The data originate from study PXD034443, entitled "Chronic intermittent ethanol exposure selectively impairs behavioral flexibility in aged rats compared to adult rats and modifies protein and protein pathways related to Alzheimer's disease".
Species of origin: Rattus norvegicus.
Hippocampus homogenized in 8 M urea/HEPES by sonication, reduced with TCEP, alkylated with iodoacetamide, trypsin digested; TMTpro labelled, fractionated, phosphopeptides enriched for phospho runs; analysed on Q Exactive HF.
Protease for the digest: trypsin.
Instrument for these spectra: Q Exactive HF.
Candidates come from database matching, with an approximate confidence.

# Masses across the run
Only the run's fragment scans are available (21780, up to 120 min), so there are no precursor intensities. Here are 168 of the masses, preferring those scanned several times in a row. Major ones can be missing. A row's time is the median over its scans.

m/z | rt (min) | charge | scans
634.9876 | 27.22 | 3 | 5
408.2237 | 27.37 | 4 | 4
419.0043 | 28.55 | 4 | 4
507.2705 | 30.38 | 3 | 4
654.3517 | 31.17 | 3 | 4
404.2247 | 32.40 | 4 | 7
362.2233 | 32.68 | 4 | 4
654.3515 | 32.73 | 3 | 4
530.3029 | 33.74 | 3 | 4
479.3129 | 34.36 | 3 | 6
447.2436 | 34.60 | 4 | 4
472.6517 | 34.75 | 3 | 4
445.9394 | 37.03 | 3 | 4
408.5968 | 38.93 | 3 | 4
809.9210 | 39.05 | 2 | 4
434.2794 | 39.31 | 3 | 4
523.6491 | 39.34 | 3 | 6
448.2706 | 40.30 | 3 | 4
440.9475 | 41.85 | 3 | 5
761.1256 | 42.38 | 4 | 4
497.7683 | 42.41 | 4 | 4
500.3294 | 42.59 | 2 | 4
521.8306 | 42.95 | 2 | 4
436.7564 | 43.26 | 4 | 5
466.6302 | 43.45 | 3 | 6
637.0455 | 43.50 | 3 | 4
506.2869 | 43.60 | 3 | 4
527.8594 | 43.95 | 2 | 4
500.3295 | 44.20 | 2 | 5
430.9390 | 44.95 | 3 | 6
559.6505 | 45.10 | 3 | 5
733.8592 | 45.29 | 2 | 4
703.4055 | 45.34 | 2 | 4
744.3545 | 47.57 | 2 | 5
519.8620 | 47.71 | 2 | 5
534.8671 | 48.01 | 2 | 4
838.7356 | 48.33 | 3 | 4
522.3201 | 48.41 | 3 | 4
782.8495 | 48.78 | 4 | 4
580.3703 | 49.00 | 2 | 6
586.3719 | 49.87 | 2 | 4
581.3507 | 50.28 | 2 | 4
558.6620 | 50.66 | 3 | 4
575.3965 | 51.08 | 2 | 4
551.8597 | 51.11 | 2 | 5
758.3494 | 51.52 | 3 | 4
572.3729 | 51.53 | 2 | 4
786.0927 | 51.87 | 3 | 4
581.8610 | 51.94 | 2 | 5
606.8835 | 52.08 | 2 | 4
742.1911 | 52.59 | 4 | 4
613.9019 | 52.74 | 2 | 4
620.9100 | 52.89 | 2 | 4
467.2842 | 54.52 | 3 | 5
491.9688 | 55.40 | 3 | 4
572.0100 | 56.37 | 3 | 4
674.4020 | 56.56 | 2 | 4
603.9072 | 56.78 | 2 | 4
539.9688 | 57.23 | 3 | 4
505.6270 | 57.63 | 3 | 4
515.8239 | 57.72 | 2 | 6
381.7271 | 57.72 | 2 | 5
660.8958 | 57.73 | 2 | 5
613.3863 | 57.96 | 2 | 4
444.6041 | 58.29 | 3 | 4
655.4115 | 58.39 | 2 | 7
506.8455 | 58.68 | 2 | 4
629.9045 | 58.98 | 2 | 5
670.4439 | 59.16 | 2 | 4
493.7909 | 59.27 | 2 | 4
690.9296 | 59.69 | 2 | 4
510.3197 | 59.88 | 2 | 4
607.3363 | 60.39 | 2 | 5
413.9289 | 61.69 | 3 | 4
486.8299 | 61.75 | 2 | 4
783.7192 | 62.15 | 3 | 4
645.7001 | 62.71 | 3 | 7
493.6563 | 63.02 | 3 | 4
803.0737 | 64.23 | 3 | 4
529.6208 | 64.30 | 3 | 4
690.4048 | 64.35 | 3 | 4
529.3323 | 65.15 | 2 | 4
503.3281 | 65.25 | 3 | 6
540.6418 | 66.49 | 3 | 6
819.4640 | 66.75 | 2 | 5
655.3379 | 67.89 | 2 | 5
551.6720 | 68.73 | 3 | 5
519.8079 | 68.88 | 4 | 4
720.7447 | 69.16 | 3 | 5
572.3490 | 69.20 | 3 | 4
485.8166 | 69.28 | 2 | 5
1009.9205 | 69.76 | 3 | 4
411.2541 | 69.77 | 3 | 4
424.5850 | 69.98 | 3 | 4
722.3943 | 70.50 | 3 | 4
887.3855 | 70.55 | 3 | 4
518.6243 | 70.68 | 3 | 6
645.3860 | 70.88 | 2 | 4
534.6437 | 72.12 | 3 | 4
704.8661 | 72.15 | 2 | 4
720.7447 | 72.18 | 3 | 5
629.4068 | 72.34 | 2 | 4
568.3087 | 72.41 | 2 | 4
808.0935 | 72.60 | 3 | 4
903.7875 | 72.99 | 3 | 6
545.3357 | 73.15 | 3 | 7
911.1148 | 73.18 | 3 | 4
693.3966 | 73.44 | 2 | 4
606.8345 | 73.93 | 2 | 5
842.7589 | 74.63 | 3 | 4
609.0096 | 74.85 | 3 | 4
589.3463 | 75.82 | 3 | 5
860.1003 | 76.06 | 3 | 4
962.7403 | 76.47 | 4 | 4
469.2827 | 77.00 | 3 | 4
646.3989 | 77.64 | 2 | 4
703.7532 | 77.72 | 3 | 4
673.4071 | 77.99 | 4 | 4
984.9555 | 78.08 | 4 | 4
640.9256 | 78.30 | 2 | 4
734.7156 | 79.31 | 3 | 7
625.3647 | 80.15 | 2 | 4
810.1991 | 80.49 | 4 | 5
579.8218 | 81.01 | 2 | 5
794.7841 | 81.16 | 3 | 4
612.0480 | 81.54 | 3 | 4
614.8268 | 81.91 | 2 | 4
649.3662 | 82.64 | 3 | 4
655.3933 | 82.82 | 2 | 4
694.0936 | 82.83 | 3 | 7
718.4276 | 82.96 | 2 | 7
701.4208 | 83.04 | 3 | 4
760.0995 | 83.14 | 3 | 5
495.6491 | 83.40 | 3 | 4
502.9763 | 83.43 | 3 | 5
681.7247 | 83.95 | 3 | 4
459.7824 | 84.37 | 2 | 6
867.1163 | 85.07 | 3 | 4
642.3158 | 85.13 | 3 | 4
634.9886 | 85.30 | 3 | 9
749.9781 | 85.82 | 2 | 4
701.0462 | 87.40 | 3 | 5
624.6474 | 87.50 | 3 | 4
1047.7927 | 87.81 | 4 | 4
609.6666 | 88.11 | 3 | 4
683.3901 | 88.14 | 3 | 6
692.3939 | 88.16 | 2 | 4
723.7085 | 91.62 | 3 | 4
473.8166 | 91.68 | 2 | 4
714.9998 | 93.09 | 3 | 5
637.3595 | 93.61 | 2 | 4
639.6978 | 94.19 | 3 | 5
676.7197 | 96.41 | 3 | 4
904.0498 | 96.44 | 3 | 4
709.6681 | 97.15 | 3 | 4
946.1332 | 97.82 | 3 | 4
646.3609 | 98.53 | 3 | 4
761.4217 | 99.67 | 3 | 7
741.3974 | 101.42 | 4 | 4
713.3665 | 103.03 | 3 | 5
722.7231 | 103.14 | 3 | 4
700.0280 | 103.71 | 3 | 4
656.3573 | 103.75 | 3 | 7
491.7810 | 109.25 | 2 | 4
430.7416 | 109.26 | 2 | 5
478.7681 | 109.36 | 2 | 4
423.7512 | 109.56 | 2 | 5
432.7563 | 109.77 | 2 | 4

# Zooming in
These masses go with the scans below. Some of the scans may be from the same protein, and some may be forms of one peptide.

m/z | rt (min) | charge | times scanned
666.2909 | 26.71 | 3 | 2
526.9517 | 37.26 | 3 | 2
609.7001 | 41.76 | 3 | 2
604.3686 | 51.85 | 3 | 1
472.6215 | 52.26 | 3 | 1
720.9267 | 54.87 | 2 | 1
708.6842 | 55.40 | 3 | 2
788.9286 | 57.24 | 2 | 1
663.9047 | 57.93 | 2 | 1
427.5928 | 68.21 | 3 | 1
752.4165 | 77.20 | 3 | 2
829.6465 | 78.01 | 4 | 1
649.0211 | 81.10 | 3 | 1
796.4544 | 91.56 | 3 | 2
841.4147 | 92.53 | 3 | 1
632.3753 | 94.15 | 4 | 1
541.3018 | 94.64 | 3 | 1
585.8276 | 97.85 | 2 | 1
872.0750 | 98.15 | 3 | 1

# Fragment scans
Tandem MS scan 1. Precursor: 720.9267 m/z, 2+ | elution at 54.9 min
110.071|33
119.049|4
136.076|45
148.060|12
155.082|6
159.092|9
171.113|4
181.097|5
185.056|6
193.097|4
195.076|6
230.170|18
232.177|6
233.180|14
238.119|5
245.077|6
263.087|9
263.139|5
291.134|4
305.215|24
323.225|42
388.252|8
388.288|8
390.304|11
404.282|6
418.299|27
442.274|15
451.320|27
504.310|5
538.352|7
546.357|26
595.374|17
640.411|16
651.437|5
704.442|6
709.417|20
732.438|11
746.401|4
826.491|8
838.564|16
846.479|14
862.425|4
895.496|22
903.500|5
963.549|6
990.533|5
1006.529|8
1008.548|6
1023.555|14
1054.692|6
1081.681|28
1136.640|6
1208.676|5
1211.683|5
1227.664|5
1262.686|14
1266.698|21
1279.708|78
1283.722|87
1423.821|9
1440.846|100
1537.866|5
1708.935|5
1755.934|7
Annotation:
m/z 451.320: y1 +K[TMTpro]
m/z 538.352: y2 +S
m/z 595.374: y3 +G
m/z 709.417: y4 +N
m/z 895.496: y5 +W
m/z 1023.555: y6 +Q
m/z 418.299: b1 +[TMTpro]-L
m/z 546.357: b2 +Q
m/z 732.438: b3 +W
m/z 846.479: b4 +N
m/z 903.500: b5 +G
m/z 990.533: b6 +S
m/z 1006.529: y6-NH3
m/z 390.304: a1
m/z 704.442: a3
m/z 1440.846: precursor
m/z 159.092: W immonium
m/z 305.215: whole tag
Possible peptides:
  [TMTpro]-LQWNGSK[TMTpro] - 0.99
From: Sodium channel regulatory subunit beta-3 (Scn3b, Q9JK00)

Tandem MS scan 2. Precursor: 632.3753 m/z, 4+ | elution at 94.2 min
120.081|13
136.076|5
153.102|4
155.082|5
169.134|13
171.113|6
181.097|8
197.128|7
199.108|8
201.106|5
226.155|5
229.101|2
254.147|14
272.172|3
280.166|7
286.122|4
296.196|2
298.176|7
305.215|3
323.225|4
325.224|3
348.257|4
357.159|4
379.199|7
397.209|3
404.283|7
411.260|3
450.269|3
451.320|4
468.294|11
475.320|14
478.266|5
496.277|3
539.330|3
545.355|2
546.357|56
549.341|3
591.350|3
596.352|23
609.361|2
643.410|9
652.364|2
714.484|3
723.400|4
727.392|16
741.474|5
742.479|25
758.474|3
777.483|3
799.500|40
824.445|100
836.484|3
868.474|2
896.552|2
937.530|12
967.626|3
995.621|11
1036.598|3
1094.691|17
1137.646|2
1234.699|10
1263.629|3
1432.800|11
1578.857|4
Annotation:
m/z 272.172: y2 +PR
m/z 468.294: y4 +PV
m/z 539.330: y5 +A
m/z 596.352: y6 +G
m/z 727.392: y7 +M
m/z 824.445: y8 +P
m/z 937.530: y9 +L
m/z 1036.598: y10 +V
m/z 1137.646: y11 +T
m/z 1234.699: y12 +P
m/z 1432.800: y14 +PT
m/z 404.283: b1 +[TMTpro]-V
m/z 475.320: b2 +A
m/z 546.357: b3 +A
m/z 643.410: b4 +P
m/z 742.479: b5 +V
m/z 799.500: b6 +G
m/z 896.552: b7 +P
m/z 995.621: b8 +V
m/z 1094.691: b9 +V
m/z 714.484: a5
m/z 967.626: a8
m/z 155.082: GP internal
m/z 169.134: PV-CO internal
m/z 171.113: PT-CO internal
m/z 181.097: PT-H2O internal
m/z 197.128: PV internal
m/z 199.108: PT internal
m/z 201.106: PM-CO internal
m/z 229.101: PM internal
m/z 280.166: VPT-H2O internal
m/z 286.122: PMG internal
m/z 296.196: PVV internal
m/z 298.176: VPT internal
m/z 357.159: PMGA internal
m/z 397.209: PTPT internal
m/z 411.260: PTVL internal
m/z 450.269: PVGPV internal
m/z 496.277: PTPTV internal
m/z 549.341: PVGPVV internal
m/z 591.350: PVVPTP internal
m/z 609.361: PTPTVL internal
m/z 305.215: whole tag
Possible peptides:
  [TMTpro]-VAAPVGPVVPTPTVLPMGAPVPR - 0.99
From: Splicing factor 3b, subunit 2 (Predicted), isoform CRA_a (Sf3b2, A6HZ38)

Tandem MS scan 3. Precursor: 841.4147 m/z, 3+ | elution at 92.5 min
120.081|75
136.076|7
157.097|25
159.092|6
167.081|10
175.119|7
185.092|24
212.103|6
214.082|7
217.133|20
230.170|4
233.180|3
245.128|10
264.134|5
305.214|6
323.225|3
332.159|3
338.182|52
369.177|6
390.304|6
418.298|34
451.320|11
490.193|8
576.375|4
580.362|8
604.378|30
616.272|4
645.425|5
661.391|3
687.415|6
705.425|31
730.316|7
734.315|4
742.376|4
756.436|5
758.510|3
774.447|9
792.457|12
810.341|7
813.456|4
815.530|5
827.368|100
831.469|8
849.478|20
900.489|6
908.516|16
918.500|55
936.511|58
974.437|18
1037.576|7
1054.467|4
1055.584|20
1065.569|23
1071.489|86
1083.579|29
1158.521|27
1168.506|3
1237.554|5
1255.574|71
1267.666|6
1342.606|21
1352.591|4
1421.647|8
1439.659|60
Annotation:
m/z 175.119: y1 +R
m/z 338.182: y2 +Y
m/z 616.272: y4 +YD
m/z 730.316: y5 +N
m/z 827.368: y6 +P
m/z 974.437: y7 +F
m/z 1071.489: y8 +P
m/z 1158.521: y9 +S
m/z 1255.574: y10 +P
m/z 1342.606: y11 +S
m/z 1439.659: y12 +P
m/z 418.298: b1 +[TMTpro]-L
m/z 604.378: b2 +W
m/z 705.425: b3 +T
m/z 792.457: b4 +S
m/z 849.478: b5 +G
m/z 936.511: b6 +S
m/z 1083.579: b7 +F
m/z 1267.666: b9 +PS
m/z 810.341: y6-NH3
m/z 1054.467: y8-NH3
m/z 1237.554: y10-H2O
m/z 1421.647: y12-H2O
m/z 687.415: b3-H2O
m/z 774.447: b4-H2O
m/z 831.469: b5-H2O
m/z 918.500: b6-H2O
m/z 1065.569: b7-H2O
m/z 390.304: a1
m/z 908.516: a6
m/z 1055.584: a7
m/z 157.097: PS-CO internal
m/z 167.081: PS-H2O internal
m/z 185.092: PS internal
m/z 212.103: PN internal
m/z 217.133: FP-CO internal
m/z 245.128: FP internal
m/z 332.159: SFP internal
m/z 369.177: PSPS internal
m/z 490.193: PNYD internal
m/z 734.315: PFPNYD internal
m/z 120.081: F immonium
m/z 136.076: Y immonium
m/z 159.092: W immonium
m/z 305.214: whole tag
Possible peptides:
  [TMTpro]-LWTSGSFPSPSPFPNYDYR - 0.99
From: Synaptotagmin-12 (Syt12, P97610)

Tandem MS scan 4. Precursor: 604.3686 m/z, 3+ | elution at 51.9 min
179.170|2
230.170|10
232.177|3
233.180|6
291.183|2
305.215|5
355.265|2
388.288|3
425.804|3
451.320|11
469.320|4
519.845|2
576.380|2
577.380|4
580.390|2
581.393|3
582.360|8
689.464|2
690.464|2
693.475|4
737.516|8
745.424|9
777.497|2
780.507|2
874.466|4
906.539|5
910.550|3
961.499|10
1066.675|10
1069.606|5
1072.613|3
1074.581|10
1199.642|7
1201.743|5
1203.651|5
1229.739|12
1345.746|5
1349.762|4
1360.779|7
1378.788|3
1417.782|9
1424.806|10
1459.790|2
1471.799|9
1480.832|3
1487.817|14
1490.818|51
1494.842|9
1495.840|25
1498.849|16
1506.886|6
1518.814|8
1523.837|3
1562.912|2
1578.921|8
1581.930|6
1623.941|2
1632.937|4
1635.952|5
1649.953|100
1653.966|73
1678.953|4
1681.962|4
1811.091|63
Annotation:
m/z 451.320: y1 +K[TMTpro]
m/z 582.360: y2 +M
m/z 745.424: y3 +Y
m/z 874.466: y4 +E
m/z 961.499: y5 +S
m/z 1074.581: y6 +L
m/z 737.516: b1 +[TMTpro]-K[TMTpro]
m/z 425.804: b2++ +L
m/z 469.320: b3++ +S
m/z 1066.675: b4 +E
m/z 1229.739: b5 +Y
m/z 1360.779: b6 +M
m/z 1201.743: a5
m/z 1811.091: precursor
m/z 305.215: whole tag
Possible peptides:
  [TMTpro]-K[TMTpro]LSEYMK[TMTpro] - 0.99
From: Protein RUFY3 (Rufy3, Q5FVJ0)

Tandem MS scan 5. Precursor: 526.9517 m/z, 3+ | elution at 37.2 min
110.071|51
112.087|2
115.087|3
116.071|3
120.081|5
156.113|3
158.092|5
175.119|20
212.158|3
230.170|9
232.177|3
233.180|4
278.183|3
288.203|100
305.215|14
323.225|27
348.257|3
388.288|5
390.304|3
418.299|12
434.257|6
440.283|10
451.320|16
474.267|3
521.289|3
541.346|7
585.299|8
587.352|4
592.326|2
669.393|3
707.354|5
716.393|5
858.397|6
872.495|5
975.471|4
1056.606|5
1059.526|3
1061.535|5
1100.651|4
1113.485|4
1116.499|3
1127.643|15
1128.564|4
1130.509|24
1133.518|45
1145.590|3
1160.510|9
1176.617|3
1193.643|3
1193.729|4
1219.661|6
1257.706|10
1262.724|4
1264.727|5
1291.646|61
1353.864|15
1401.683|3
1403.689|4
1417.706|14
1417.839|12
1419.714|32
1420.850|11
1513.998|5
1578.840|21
Annotation:
m/z 175.119: y1 +R
m/z 288.203: y2 +L
m/z 474.267: y4 +AD
m/z 587.352: y5 +I
m/z 716.393: y6 +E
m/z 872.495: y7 +R
m/z 1145.590: y10 +SAD
m/z 434.257: b1 +[TMTpro]-E
m/z 521.289: b2 +S
m/z 592.326: b3 +A
m/z 707.354: b4 +D
m/z 1176.617: b8
m/z 1291.646: b9 +D
m/z 158.092: y1-NH3
m/z 1128.564: y10-NH3
m/z 975.471: b6-NH3
m/z 1578.840: precursor
m/z 112.087: R-NH3 immonium
m/z 305.215: whole tag
Possible peptides:
  [TMTpro]-ESADREIADLR - 0.99
From: Rab GTPase-binding effector protein 1 (Rabep1, O35550)

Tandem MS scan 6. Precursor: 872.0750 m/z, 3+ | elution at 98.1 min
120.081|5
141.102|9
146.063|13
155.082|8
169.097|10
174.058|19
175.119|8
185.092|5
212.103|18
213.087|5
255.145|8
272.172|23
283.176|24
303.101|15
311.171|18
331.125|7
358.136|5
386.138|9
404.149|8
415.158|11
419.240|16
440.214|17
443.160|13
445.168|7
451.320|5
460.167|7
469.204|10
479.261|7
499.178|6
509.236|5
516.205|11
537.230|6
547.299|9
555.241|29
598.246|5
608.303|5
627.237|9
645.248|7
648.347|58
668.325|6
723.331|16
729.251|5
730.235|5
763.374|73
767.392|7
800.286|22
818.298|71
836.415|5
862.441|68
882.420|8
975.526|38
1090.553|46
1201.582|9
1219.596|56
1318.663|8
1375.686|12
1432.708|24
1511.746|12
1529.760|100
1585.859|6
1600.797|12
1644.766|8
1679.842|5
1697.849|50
Annotation:
m/z 175.119: y1 +R
m/z 272.172: y2 +P
m/z 419.240: y3 +F
m/z 547.299: y4 +Q
m/z 648.347: y5 +T
m/z 763.374: y6 +D
m/z 862.441: y7 +V
m/z 975.526: y8 +L
m/z 1090.553: y9 +D
m/z 1219.596: y10 +E
m/z 1318.663: y11 +V
m/z 1375.686: y12 +G
m/z 1432.708: y13 +G
m/z 1529.760: y14 +P
m/z 1600.797: y15 +A
m/z 1697.849: y16 +P
m/z 174.058: b1 +[Acetyl]-M
m/z 303.101: b2 +E
m/z 404.149: b3 +T
m/z 818.298: b8
m/z 255.145: y2-NH3
m/z 479.261: y8-H2O++
m/z 1201.582: y10-H2O
m/z 1511.746: y14-H2O
m/z 1679.842: y16-H2O
m/z 386.138: b3-H2O
m/z 443.160: b4-H2O
m/z 729.251: b7-H2O
m/z 730.235: b7-NH3
m/z 800.286: b8-H2O
m/z 146.063: a1
m/z 141.102: PA-CO internal
m/z 155.082: PG internal
m/z 169.097: PA internal
m/z 212.103: PGG internal
m/z 311.171: PGGV internal
m/z 331.125: TGGD internal
m/z 358.136: GDNA internal
m/z 440.214: PGGVE internal
m/z 555.241: PGGVED internal
m/z 120.081: F immonium
Possible peptides:
  [Acetyl]-METGGDNAVPAPGGVEDLVDTQFPR - 0.99
From: Vacuolar fusion protein MON1 homolog (Mon1b, A0A8I6G3S1)

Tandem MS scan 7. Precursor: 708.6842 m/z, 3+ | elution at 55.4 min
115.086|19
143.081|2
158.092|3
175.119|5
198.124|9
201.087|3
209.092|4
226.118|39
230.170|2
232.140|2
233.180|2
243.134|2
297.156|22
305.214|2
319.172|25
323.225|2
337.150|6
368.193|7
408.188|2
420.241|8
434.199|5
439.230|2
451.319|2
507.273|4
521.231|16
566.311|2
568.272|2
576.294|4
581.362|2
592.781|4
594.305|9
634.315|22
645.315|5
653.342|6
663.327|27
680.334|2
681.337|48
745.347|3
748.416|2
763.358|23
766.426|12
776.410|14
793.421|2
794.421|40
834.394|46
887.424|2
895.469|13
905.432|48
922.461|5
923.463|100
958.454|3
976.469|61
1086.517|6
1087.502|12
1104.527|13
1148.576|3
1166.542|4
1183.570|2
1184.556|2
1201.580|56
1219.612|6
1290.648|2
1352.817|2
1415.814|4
Annotation:
m/z 175.119: y1 +R
m/z 232.140: y2 +G
m/z 319.172: y3 +S
m/z 434.199: y4 +D
m/z 521.231: y5 +S
m/z 634.315: y6 +L
m/z 763.358: y7 +E
m/z 834.394: y8 +A
m/z 905.432: y9 +A
m/z 976.469: y10 +A
m/z 1104.527: y11 +Q
m/z 1201.580: y12 +P
m/z 420.241: b1 +[TMTpro]-D
m/z 507.273: b2 +S
m/z 594.305: b3 +S
m/z 681.337: b4 +S
m/z 794.421: b5 +L
m/z 923.463: b6 +E
m/z 1148.576: b8 +PQ
m/z 1219.612: b9 +A
m/z 1290.648: b10 +A
m/z 158.092: y1-NH3
m/z 209.092: y4-NH3++
m/z 745.347: y7-H2O
m/z 887.424: y9-H2O
m/z 958.454: y10-H2O
m/z 1086.517: y11-H2O
m/z 1087.502: y11-NH3
m/z 1183.570: y12-H2O
m/z 1184.556: y12-NH3
m/z 592.781: y12-NH3++
m/z 576.294: b3-H2O
m/z 663.327: b4-H2O
m/z 776.410: b5-H2O
m/z 566.311: a3
m/z 653.342: a4
m/z 766.426: a5
m/z 895.469: a6
m/z 115.086: AA-CO internal
m/z 143.081: AA internal
m/z 198.124: PQ-CO internal
m/z 201.087: AE internal
m/z 226.118: PQ internal
m/z 243.134: LE internal
m/z 297.156: PQA internal
m/z 368.193: PQAA internal
m/z 439.230: PQAAA internal
m/z 568.272: PQAAAE internal
m/z 305.214: whole tag
Possible peptides:
  [TMTpro]-DSSSLEPQAAAELSDSGR - 0.99
From: (E3-independent) E2 ubiquitin-conjugating enzyme (Ube2o, A0A8I6A0W6)

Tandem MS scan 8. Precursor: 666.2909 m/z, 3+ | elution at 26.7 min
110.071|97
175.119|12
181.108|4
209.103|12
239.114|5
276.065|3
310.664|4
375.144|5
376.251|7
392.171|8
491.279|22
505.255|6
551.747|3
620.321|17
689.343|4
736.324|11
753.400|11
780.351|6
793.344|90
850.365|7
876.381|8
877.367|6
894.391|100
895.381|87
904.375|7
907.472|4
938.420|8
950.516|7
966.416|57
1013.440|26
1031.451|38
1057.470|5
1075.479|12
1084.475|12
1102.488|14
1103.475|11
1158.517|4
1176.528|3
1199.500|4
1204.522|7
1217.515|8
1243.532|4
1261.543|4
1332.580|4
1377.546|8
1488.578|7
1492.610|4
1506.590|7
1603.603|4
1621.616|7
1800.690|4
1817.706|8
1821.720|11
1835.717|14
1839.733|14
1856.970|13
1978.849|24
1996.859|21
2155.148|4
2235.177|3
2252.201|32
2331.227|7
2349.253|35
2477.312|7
Annotation:
m/z 175.119: y1 +R
m/z 392.171: y3 +GC[Carbamidomethyl]
m/z 505.255: y4 +L
m/z 736.324: y6 +AC[Carbamidomethyl]
m/z 793.344: y7 +G
m/z 894.391: y8 +T
m/z 1031.451: y9 +H
m/z 1102.488: y10 +A
m/z 551.747: y10++
m/z 1217.515: y11 +D
m/z 1377.546: y12 +C[Carbamidomethyl]
m/z 1506.590: y13 +E
m/z 1621.616: y14 +D
m/z 376.251: b1 +[TMTpro]-A
m/z 491.279: b2 +D
m/z 620.321: b3 +E
m/z 780.351: b4 +C[Carbamidomethyl]
m/z 895.381: b5 +D
m/z 966.416: b6 +A
m/z 1103.475: b7 +H
m/z 1204.522: b8 +T
m/z 1261.543: b9 +G
m/z 1332.580: b10 +A
m/z 1492.610: b11 +C[Carbamidomethyl]
m/z 375.144: y3-NH3
m/z 876.381: y8-H2O
m/z 1013.440: y9-H2O
m/z 1084.475: y10-H2O
m/z 1199.500: y11-H2O
m/z 1488.578: y13-H2O
m/z 1603.603: y14-H2O
m/z 877.367: b5-H2O
m/z 1243.532: b9-H2O
m/z 938.420: a6
m/z 1075.479: a7
m/z 1176.528: a8
m/z 1996.859: precursor
m/z 181.108: AH-CO internal
m/z 209.103: AH internal
m/z 239.114: HT internal
m/z 276.065: C[Carbamidomethyl]D internal
m/z 110.071: H immonium
Possible peptides:
  [TMTpro]-ADEC[Carbamidomethyl]DAHTGAC[Carbamidomethyl]LGC[Carbamidomethyl]R - 0.99
From: Laminin subunit beta-2 (Lamb2, P15800)

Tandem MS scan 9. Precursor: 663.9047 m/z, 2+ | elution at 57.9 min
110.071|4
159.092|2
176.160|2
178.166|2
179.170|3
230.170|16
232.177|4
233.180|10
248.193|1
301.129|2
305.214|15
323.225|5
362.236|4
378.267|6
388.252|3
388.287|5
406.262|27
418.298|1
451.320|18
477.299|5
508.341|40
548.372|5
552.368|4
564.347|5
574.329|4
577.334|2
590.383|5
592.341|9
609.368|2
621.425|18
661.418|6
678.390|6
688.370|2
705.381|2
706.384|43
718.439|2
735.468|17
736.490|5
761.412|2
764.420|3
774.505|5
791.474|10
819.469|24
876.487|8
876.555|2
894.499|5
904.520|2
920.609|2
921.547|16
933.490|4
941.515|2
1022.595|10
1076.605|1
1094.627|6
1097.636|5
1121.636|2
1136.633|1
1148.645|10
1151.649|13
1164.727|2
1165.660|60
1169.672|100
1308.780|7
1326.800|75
Annotation:
m/z 451.320: y1 +K[TMTpro]
m/z 508.341: y2 +G
m/z 621.425: y3 +L
m/z 362.236: b1 +[TMTpro]-G
m/z 706.384: b4 +ASW
m/z 819.469: b5 +L
m/z 876.487: b6 +G
m/z 688.370: b4-H2O
m/z 678.390: a4
m/z 791.474: a5
m/z 1326.800: precursor
m/z 159.092: W immonium
m/z 305.214: whole tag
Possible peptides:
  [TMTpro]-GASWLGK[TMTpro] - 0.80
  other - 0.20
From: E3 ubiquitin-protein ligase RNF146 (Rnf146, Q5XIK5), if the peptide is right

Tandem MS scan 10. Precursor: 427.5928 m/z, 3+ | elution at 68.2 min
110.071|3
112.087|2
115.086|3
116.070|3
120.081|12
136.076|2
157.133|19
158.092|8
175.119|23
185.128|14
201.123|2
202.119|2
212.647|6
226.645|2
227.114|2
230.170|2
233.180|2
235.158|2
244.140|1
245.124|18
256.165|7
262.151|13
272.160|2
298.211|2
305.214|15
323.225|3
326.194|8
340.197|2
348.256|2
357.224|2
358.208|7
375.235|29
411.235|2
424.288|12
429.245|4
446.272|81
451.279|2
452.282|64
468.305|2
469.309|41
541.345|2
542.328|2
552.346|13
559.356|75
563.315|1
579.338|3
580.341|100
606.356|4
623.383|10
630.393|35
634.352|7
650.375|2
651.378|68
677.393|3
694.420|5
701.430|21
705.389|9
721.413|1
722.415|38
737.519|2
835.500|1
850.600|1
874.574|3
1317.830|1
Annotation:
m/z 175.119: y1 +R
m/z 262.151: y2 +S
m/z 375.235: y3 +L
m/z 446.272: y4 +A
m/z 559.356: y5 +L
m/z 630.393: y6 +A
m/z 701.430: y7 +A
m/z 452.282: b1 +[TMTpro]-F
m/z 580.341: b2 +Q
m/z 651.378: b3 +A
m/z 722.415: b4 +A
m/z 835.500: b5 +L
m/z 158.092: y1-NH3
m/z 244.140: y2-H2O
m/z 245.124: y2-NH3
m/z 357.224: y3-H2O
m/z 358.208: y3-NH3
m/z 429.245: y4-NH3
m/z 541.345: y5-H2O
m/z 542.328: y5-NH3
m/z 563.315: b2-NH3
m/z 634.352: b3-NH3
m/z 705.389: b4-NH3
m/z 424.288: a1
m/z 552.346: a2
m/z 623.383: a3
m/z 694.420: a4
m/z 157.133: AL-CO internal
m/z 185.128: AL internal
m/z 201.123: LS internal
m/z 256.165: AAL internal
m/z 272.160: ALS internal
m/z 298.211: LAL internal
m/z 112.087: R-NH3 immonium
m/z 120.081: F immonium
m/z 305.214: whole tag
Possible peptides:
  [TMTpro]-FQAALALSR - 0.99
From: KIF-binding protein (Kifbp, Q4G074)

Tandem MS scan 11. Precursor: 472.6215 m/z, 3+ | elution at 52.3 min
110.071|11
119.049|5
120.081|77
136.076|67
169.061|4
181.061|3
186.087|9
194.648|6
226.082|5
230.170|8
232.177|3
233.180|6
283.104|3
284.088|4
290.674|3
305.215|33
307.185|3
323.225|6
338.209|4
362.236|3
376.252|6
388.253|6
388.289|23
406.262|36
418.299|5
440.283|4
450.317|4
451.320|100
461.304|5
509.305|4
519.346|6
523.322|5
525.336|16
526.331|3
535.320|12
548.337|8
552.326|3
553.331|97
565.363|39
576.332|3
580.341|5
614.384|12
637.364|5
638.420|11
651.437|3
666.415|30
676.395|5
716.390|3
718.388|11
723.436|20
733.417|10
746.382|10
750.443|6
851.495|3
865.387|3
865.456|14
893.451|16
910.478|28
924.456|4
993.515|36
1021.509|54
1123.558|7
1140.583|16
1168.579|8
Annotation:
m/z 451.320: y1 +K[TMTpro]
m/z 565.363: y2 +N
m/z 750.443: y4 +GQ
m/z 406.262: b1 +[TMTpro]-T
m/z 553.331: b2 +F
m/z 666.415: b3 +L
m/z 723.436: b4 +G
m/z 851.495: b5 +Q
m/z 548.337: y2-NH3
m/z 676.395: y3-NH3
m/z 733.417: y4-NH3
m/z 535.320: b2-H2O
m/z 525.336: a2
m/z 638.420: a3
m/z 186.087: GQ internal
m/z 120.081: F immonium
m/z 305.215: whole tag
Possible peptides:
  [TMTpro]-TFLGQNK[TMTpro] - 0.99
From: Protein RUFY3 (Rufy3, Q5FVJ0)

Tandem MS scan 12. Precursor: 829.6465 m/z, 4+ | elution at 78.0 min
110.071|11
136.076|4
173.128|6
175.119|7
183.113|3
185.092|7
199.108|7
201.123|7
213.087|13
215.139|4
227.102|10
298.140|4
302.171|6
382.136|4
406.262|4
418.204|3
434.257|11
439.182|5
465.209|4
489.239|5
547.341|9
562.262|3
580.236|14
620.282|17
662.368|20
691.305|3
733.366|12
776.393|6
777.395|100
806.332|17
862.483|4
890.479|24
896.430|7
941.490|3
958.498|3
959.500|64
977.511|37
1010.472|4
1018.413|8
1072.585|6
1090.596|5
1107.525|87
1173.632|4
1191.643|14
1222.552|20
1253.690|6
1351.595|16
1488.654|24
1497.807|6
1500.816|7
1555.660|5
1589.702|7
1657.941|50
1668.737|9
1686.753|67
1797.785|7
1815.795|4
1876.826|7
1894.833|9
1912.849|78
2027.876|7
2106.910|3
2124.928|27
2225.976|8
Annotation:
m/z 175.119: y1 +R
m/z 418.204: y3 +NE
m/z 489.239: y4 +A
m/z 620.282: y5 +M
m/z 733.366: y6 +L
m/z 896.430: y7 +Y
m/z 1010.472: y8 +N
m/z 1107.525: y9 +P
m/z 1222.552: y10 +D
m/z 1351.595: y11 +E
m/z 1488.654: y12 +H
m/z 1589.702: y13 +T
m/z 1686.753: y14 +P
m/z 1815.795: y15 +E
m/z 1912.849: y16 +P
m/z 2027.876: y17 +D
m/z 2124.928: y18 +P
m/z 2225.976: y19 +T
m/z 434.257: b1 +[TMTpro]-E
m/z 547.341: b2 +L
m/z 662.368: b3 +D
m/z 777.395: b4 +D
m/z 890.479: b5 +I
m/z 977.511: b6 +S
m/z 1090.596: b7 +L
m/z 1191.643: b8 +T
m/z 1668.737: y14-H2O
m/z 1797.785: y15-H2O
m/z 1894.833: y16-H2O
m/z 2106.910: y18-H2O
m/z 959.500: b6-H2O
m/z 1072.585: b7-H2O
m/z 1173.632: b8-H2O
m/z 406.262: a1
m/z 862.483: a5
m/z 173.128: IS-CO internal
m/z 183.113: IS-H2O internal
m/z 185.092: PD-CO internal
m/z 199.108: TP internal
m/z 201.123: IS internal
m/z 213.087: PD internal
m/z 215.139: LT internal
m/z 227.102: PE internal
m/z 302.171: SLT internal
m/z 382.136: HED internal
m/z 439.182: PDPE internal
m/z 465.209: EPTH internal
m/z 562.262: PEPTH internal
m/z 580.236: PTHED internal
m/z 691.305: PEPTHE internal
m/z 110.071: H immonium
m/z 136.076: Y immonium
Possible peptides:
  [TMTpro]-ELDDISLTPDPEPTHEDPNYLMANER - 0.99
From: Protein RUFY3 (Rufy3, Q5FVJ0)

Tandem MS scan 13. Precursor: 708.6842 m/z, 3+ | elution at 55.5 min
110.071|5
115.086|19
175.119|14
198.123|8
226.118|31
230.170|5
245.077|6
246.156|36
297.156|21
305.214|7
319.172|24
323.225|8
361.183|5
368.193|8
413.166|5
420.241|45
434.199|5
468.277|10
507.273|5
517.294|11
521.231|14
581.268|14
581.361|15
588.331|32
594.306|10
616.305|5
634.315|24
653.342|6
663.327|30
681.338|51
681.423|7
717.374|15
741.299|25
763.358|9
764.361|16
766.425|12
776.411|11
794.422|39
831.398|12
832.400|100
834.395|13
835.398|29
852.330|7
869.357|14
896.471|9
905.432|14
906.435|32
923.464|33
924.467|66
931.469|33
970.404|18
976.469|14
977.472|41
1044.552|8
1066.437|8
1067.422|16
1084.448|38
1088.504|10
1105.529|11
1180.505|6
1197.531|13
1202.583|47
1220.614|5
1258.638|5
Same precursor as scan 7 and at about the same time. Recurring here: scan 7's y3, y4, y5, y6, y7, y8, y9 and y10.
Annotation:
m/z 175.119: y1 +R
m/z 319.172: y3 +SG
m/z 434.199: y4 +D
m/z 521.231: y5 +S
m/z 634.315: y6 +L
m/z 763.358: y7 +E
m/z 834.395: y8 +A
m/z 905.432: y9 +A
m/z 976.469: y10 +A
m/z 420.241: b1 +[TMTpro]-D
m/z 507.273: b2 +S
m/z 594.306: b3 +S
m/z 681.338: b4 +S
m/z 794.422: b5 +L
m/z 923.464: b6 +E
m/z 616.305: y6-H2O
m/z 663.327: b4-H2O
m/z 776.411: b5-H2O
m/z 1202.583: b9-NH3
m/z 653.342: a4
m/z 766.425: a5
m/z 297.156: PQA internal
m/z 368.193: PQAA internal
m/z 305.214: whole tag
Possible peptides:
  [TMTpro]-DSSSLEPQAAAELSDSGR - 0.99
From: (E3-independent) E2 ubiquitin-conjugating enzyme (Ube2o, A0A8I6A0W6)

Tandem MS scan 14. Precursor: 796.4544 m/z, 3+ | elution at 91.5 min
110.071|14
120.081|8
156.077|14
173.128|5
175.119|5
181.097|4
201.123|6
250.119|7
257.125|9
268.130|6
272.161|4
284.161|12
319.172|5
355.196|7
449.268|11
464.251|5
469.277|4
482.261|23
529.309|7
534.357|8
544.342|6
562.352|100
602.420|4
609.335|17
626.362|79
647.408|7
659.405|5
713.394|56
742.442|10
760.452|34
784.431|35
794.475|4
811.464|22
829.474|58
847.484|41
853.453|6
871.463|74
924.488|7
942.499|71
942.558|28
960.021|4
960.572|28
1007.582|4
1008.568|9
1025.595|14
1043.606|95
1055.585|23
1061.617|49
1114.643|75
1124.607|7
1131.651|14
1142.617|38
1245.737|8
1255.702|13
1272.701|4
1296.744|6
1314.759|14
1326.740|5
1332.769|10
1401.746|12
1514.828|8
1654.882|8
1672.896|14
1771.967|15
Annotation:
m/z 175.119: y1 +R
m/z 319.172: y3 +SG
m/z 529.309: y5 +PL
m/z 626.362: y6 +P
m/z 713.394: y7 +S
m/z 784.431: y8 +A
m/z 871.463: y9 +S
m/z 942.499: y10 +A
m/z 1055.585: y11 +L
m/z 1142.617: y12 +S
m/z 1255.702: y13 +L
m/z 1326.740: y14 +A
m/z 449.268: b2 +[TMTpro]-GS
m/z 562.352: b3 +I
m/z 659.405: b4 +P
m/z 760.452: b5 +T
m/z 847.484: b6 +S
m/z 960.572: b7 +L
m/z 1061.617: b8 +T
m/z 1245.737: b10 +AL
m/z 1332.769: b11 +S
m/z 609.335: y6-NH3
m/z 853.453: y9-H2O
m/z 924.488: y10-H2O
m/z 1124.607: y12-H2O
m/z 544.342: b3-H2O
m/z 742.442: b5-H2O
m/z 829.474: b6-H2O
m/z 942.558: b7-H2O
m/z 1043.606: b8-H2O
m/z 1114.643: b9-H2O
m/z 1314.759: b11-H2O
m/z 534.357: a3
m/z 173.128: SI-CO internal
m/z 201.123: SI internal
m/z 272.161: ALS internal
m/z 355.196: PLSG internal
Possible peptides:
  [TMTpro]-GSIPTSLTALSLASASPPLSGR - 0.99
From: Liprin-alpha-4 (Ppfia4, Q91Z80)

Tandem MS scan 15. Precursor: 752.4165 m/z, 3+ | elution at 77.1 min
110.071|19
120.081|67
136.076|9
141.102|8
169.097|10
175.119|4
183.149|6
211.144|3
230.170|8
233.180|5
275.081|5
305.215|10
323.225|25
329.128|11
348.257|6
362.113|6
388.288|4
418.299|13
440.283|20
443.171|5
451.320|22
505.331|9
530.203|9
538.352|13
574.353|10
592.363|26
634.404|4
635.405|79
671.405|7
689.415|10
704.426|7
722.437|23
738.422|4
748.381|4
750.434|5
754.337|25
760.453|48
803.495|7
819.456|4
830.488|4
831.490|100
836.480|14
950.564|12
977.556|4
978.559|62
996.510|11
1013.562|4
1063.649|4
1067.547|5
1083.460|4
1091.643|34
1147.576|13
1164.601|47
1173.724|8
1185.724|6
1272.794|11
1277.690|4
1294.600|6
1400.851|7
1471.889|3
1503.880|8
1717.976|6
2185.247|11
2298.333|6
Annotation:
m/z 451.320: y1 +K[TMTpro]
m/z 538.352: y2 +S
m/z 635.405: y3 +P
m/z 722.437: y4 +S
m/z 836.480: y5 +N
m/z 996.510: y6 +C[Carbamidomethyl]
m/z 1067.547: y7 +A
m/z 1164.601: y8 +P
m/z 1277.690: y9 +L
m/z 418.299: b1 +[TMTpro]-L
m/z 505.331: b2 +S
m/z 592.363: b3 +S
m/z 689.415: b4 +P
m/z 760.453: b5 +A
m/z 831.490: b6 +A
m/z 978.559: b7 +F
m/z 1091.643: b8 +L
m/z 704.426: y4-H2O
m/z 819.456: y5-NH3
m/z 1147.576: y8-NH3
m/z 574.353: b3-H2O
m/z 671.405: b4-H2O
m/z 803.495: a6
m/z 950.564: a7
m/z 1063.649: a8
m/z 141.102: PA-CO internal
m/z 169.097: PA internal
m/z 183.149: LP-CO internal
m/z 211.144: LP internal
m/z 275.081: C[Carbamidomethyl]N internal
m/z 329.128: PAC[Carbamidomethyl] internal
m/z 362.113: C[Carbamidomethyl]NS internal
m/z 443.171: PAC[Carbamidomethyl]N internal
m/z 530.203: PAC[Carbamidomethyl]NS internal
m/z 120.081: F immonium
m/z 305.215: whole tag
Possible peptides:
  [TMTpro]-LSSPAAFLPAC[Carbamidomethyl]NSPSK[TMTpro] - 0.99
From: C2 calcium-dependent domain containing 5 (C2cd5, A0ABK0LND7)

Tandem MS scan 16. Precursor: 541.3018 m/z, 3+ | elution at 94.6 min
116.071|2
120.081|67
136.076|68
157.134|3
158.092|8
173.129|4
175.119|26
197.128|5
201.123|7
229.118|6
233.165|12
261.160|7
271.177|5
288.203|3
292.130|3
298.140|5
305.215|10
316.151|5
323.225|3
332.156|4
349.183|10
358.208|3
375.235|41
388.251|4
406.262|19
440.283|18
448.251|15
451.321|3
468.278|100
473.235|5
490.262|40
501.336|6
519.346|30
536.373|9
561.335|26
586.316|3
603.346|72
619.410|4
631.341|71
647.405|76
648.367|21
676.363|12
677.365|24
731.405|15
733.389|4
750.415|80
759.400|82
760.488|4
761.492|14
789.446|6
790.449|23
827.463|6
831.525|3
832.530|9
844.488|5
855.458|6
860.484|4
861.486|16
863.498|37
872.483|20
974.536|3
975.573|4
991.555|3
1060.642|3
Annotation:
m/z 175.119: y1 +R
m/z 288.203: y2 +L
m/z 375.235: y3 +S
m/z 490.262: y4 +D
m/z 603.346: y5 +L
m/z 750.415: y6 +F
m/z 863.498: y7 +L
m/z 991.555: y8 +Q
m/z 468.278: b1 +[TMTpro]-Y
m/z 631.341: b2 +Y
m/z 759.400: b3 +Q
m/z 872.483: b4 +L
m/z 158.092: y1-NH3
m/z 271.177: y2-NH3
m/z 358.208: y3-NH3
m/z 473.235: y4-NH3
m/z 586.316: y5-NH3
m/z 733.389: y6-NH3
m/z 974.536: y8-NH3
m/z 855.458: b4-NH3
m/z 440.283: a1
m/z 731.405: a3
m/z 844.488: a4
m/z 173.129: SL-CO internal
m/z 201.123: SL internal
m/z 229.118: LD internal
m/z 233.165: LF-CO internal
m/z 261.160: LF internal
m/z 292.130: YQ internal
m/z 298.140: LDS-H2O internal
m/z 316.151: LDS internal
m/z 120.081: F immonium
m/z 136.076: Y immonium
m/z 305.215: whole tag
Possible peptides:
  [TMTpro]-YYQLFLDSLR - 0.99
From: KIF-binding protein (Kifbp, Q4G074)
Probably co-isolated: [TMTpro]-TLQLALDLVSSR (3+, m/z 540.66): y3 349.183, y4 448.251, b2 519.346, y5 561.335, b3 647.405, y6 676.363, b4 760.488, y7 789.446, b5 831.525, y8 860.484

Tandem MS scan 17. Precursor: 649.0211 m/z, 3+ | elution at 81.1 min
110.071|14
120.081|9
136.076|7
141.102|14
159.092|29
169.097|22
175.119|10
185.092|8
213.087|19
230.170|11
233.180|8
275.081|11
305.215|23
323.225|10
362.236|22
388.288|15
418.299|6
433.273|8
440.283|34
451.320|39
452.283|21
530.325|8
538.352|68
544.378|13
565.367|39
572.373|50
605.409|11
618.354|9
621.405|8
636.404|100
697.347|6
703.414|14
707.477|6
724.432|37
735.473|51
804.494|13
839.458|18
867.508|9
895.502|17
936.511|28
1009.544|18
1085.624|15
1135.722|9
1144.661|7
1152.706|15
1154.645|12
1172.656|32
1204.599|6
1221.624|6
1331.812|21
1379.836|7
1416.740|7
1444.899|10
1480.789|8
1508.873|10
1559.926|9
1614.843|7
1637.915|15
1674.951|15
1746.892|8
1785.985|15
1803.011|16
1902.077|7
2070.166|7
Annotation:
m/z 451.320: y1 +K[TMTpro]
m/z 538.352: y2 +S
m/z 724.432: y3 +W
m/z 839.458: y4 +D
m/z 936.511: y5 +P
m/z 452.283: b1 +[TMTpro]-F
m/z 565.367: b2 +L
m/z 636.404: b3 +A
m/z 735.473: b4 +V
m/z 895.502: b5 +C[Carbamidomethyl]
m/z 1009.544: b6 +N
m/z 1221.624: b8 +PD
m/z 1204.599: b8-NH3
m/z 707.477: a4
m/z 867.508: a5
m/z 185.092: PD-CO internal
m/z 213.087: PD internal
m/z 275.081: C[Carbamidomethyl]N internal
m/z 120.081: F immonium
m/z 159.092: W immonium
m/z 305.215: whole tag
Possible peptides:
  [TMTpro]-FLAVC[Carbamidomethyl]NPDWSK[TMTpro] - 0.99
From: Phospholipid phosphatase 1 (Plpp1, O08564)

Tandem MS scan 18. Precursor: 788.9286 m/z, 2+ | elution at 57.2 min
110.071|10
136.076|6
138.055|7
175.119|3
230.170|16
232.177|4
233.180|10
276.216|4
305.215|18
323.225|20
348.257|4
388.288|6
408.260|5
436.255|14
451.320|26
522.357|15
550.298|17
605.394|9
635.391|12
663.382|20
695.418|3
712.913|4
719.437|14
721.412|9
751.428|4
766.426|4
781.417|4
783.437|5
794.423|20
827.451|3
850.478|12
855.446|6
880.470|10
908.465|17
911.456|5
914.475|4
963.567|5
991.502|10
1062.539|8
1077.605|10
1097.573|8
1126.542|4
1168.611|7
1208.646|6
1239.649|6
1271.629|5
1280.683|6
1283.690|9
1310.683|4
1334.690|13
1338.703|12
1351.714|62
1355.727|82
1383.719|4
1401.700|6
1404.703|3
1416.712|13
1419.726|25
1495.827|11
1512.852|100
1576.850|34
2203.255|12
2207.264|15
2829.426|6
Annotation:
m/z 451.320: y1 +K[TMTpro]
m/z 522.357: y2 +A
m/z 783.437: y4 +NM[Oxidation]
m/z 914.475: y5 +M
m/z 436.255: b1 +[TMTpro]-M
m/z 550.298: b2 +N
m/z 663.382: b3 +L
m/z 794.423: b4 +M
m/z 908.465: b5 +N
m/z 1126.542: b7 +M[Oxidation]A
m/z 605.394: y3-CH4SO
m/z 719.437: y4-CH4SO
m/z 850.478: y5-CH4SO
m/z 963.567: y6-CH4SO
m/z 1077.605: y7-CH4SO
m/z 991.502: b6-CH4SO
m/z 1062.539: b7-CH4SO
m/z 408.260: a1
m/z 635.391: a3
m/z 766.426: a4
m/z 880.470: a5
m/z 1576.850: precursor
m/z 305.215: whole tag
Possible peptides:
  [TMTpro]-MNLMNM[Oxidation]AK[TMTpro] - 0.99
From: Protein RUFY3 (Rufy3, Q5FVJ0)

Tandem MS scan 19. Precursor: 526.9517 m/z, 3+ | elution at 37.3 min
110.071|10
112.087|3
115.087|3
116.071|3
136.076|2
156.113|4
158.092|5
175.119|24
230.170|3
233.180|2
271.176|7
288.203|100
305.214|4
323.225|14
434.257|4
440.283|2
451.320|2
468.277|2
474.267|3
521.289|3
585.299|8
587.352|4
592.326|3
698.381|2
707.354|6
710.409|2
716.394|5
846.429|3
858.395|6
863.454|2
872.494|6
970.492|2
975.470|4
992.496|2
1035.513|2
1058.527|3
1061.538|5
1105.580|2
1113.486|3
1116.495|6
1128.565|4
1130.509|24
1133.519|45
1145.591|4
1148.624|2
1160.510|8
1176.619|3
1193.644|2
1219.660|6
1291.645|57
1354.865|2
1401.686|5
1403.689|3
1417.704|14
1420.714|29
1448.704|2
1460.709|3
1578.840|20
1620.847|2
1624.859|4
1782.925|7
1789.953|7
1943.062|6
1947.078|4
The same precursor as scan 5 and at about the same time. Recurring here: scan 5's b9, y1, y2, y4, y5, y6, y7 and y10.
Annotation:
m/z 175.119: y1 +R
m/z 288.203: y2 +L
m/z 474.267: y4 +AD
m/z 587.352: y5 +I
m/z 716.394: y6 +E
m/z 872.494: y7 +R
m/z 1145.591: y10 +SAD
m/z 434.257: b1 +[TMTpro]-E
m/z 521.289: b2 +S
m/z 592.326: b3 +A
m/z 707.354: b4 +D
m/z 863.454: b5 +R
m/z 992.496: b6 +E
m/z 1105.580: b7 +I
m/z 1176.619: b8 +A
m/z 1291.645: b9 +D
m/z 158.092: y1-NH3
m/z 271.176: y2-NH3
m/z 698.381: y6-H2O
m/z 970.492: y8-NH3
m/z 1128.565: y10-NH3
m/z 846.429: b5-NH3
m/z 975.470: b6-NH3
m/z 1148.624: a8
m/z 1578.840: precursor
m/z 112.087: R-NH3 immonium
m/z 305.214: whole tag
Possible peptides:
  [TMTpro]-ESADREIADLR - 0.99
From: Rab GTPase-binding effector protein 1 (Rabep1, O35550)

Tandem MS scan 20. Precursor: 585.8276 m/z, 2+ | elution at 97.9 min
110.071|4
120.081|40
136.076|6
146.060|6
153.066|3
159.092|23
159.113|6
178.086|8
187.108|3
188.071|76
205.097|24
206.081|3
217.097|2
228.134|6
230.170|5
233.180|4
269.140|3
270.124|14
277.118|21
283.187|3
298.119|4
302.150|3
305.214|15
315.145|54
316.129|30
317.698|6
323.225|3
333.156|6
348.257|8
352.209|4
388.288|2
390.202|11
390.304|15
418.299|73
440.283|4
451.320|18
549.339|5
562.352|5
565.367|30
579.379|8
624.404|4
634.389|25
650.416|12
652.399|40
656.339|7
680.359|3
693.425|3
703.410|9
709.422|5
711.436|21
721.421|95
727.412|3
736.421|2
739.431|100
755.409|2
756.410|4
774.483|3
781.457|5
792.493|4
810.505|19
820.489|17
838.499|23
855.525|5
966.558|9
Annotation:
m/z 205.097: y1 +W
m/z 333.156: y2 +Q
m/z 418.299: b1 +[TMTpro]-I
m/z 565.367: b2 +F
m/z 652.399: b3 +S
m/z 739.431: b4 +S
m/z 838.499: b5 +V
m/z 966.558: b6 +Q
m/z 315.145: y2-H2O
m/z 316.129: y2-NH3
m/z 634.389: b3-H2O
m/z 721.421: b4-H2O
m/z 820.489: b5-H2O
m/z 390.304: a1
m/z 624.404: a3
m/z 711.436: a4
m/z 810.505: a5
m/z 159.113: SV-CO internal
m/z 187.108: SV internal
m/z 228.134: VQ internal
m/z 120.081: F immonium
m/z 159.092: W immonium
m/z 305.214: whole tag
Possible peptides:
  [TMTpro]-IFSSVQW - 0.99
From: (E3-independent) E2 ubiquitin-conjugating enzyme (Ube2o, A0A8I6A0W6)

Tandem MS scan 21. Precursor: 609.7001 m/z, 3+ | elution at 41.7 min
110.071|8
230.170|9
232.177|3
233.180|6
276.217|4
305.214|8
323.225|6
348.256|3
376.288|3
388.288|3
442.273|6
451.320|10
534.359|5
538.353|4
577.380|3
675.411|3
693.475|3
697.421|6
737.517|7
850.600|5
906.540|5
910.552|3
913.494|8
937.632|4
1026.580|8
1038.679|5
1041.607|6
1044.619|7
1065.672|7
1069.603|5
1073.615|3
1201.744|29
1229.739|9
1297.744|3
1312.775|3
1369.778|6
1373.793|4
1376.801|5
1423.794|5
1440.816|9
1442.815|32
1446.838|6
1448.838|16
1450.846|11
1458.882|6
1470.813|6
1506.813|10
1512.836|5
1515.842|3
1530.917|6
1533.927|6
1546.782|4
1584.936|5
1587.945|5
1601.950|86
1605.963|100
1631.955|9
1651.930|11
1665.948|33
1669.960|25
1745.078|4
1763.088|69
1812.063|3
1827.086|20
Relative to scan 4, this peptide measures about 15.99 Da heavier. Recurring here: scan 4's b1, b5 and y1.
Annotation:
m/z 451.320: y1 +K[TMTpro]
m/z 737.517: b1 +[TMTpro]-K[TMTpro]
m/z 850.600: b2 +L
m/z 937.632: b3 +S
m/z 1229.739: b5 +EY
m/z 534.359: y2-CH4SO
m/z 697.421: y3-CH4SO
m/z 913.494: y5-CH4SO
m/z 1026.580: y6-CH4SO
m/z 1312.775: b6-CH4SO
m/z 1201.744: a5
m/z 1827.086: precursor
m/z 305.214: whole tag
Possible peptides:
  [TMTpro]-K[TMTpro]LSEYM[Oxidation]K[TMTpro] - 0.90
From: Protein RUFY3 (Rufy3, Q5FVJ0)

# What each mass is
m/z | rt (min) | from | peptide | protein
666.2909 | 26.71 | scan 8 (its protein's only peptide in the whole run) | [TMTpro]-ADEC[Carbamidomethyl]DAHTGAC[Carbamidomethyl]LGC[Carbamidomethyl]R | Lamb2 (rests on one peptide)
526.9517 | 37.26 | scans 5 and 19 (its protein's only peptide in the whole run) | [TMTpro]-ESADREIADLR | Rabep1 (rests on one peptide)
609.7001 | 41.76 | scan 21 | [TMTpro]-K[TMTpro]LSEYM[Oxidation]K[TMTpro] | Rufy3
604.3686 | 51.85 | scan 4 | [TMTpro]-K[TMTpro]LSEYMK[TMTpro] | Rufy3
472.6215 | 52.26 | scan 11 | [TMTpro]-TFLGQNK[TMTpro] | Rufy3
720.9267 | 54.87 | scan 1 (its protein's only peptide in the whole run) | [TMTpro]-LQWNGSK[TMTpro] | Scn3b (rests on one peptide)
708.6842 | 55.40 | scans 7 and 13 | [TMTpro]-DSSSLEPQAAAELSDSGR | Ube2o
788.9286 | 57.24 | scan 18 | [TMTpro]-MNLMNM[Oxidation]AK[TMTpro] | Rufy3
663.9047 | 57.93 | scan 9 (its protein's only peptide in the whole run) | [TMTpro]-GASWLGK[TMTpro] (uncertain) | Rnf146, if the peptide is right (rests on one peptide)
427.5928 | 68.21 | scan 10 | [TMTpro]-FQAALALSR | Kifbp
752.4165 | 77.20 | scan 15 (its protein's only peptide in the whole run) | [TMTpro]-LSSPAAFLPAC[Carbamidomethyl]NSPSK[TMTpro] | C2cd5 (rests on one peptide)
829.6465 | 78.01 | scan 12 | [TMTpro]-ELDDISLTPDPEPTHEDPNYLMANER | Rufy3
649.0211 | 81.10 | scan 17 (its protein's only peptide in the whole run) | [TMTpro]-FLAVC[Carbamidomethyl]NPDWSK[TMTpro] | Plpp1 (rests on one peptide)
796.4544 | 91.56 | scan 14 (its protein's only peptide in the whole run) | [TMTpro]-GSIPTSLTALSLASASPPLSGR | Ppfia4 (rests on one peptide)
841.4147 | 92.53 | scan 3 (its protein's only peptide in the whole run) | [TMTpro]-LWTSGSFPSPSPFPNYDYR | Syt12 (rests on one peptide)
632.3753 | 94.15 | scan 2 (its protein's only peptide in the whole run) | [TMTpro]-VAAPVGPVVPTPTVLPMGAPVPR | Sf3b2 (rests on one peptide)
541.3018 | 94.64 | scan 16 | [TMTpro]-YYQLFLDSLR | Kifbp
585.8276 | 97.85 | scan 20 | [TMTpro]-IFSSVQW | Ube2o
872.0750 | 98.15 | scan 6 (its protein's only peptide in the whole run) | [Acetyl]-METGGDNAVPAPGGVEDLVDTQFPR | Mon1b (rests on one peptide)

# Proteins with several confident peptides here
- Scans 4, 11, 12, 18 and 21: 4 peptides of Protein RUFY3 (Rufy3, Q5FVJ0). These scans cover residues 44-77, 121-127 and 175-181 of its 469 residues.
- Scans 7, 13 and 20: 2 peptides of (E3-independent) E2 ubiquitin-conjugating enzyme (Ube2o, A0A8I6A0W6). These scans cover residues 270-276 and 1165-1182 of its 1291 residues.
- Scans 10 and 16: 2 peptides of KIF-binding protein (Kifbp, Q4G074). These scans cover residues 13-21 and 512-521 of its 617 residues.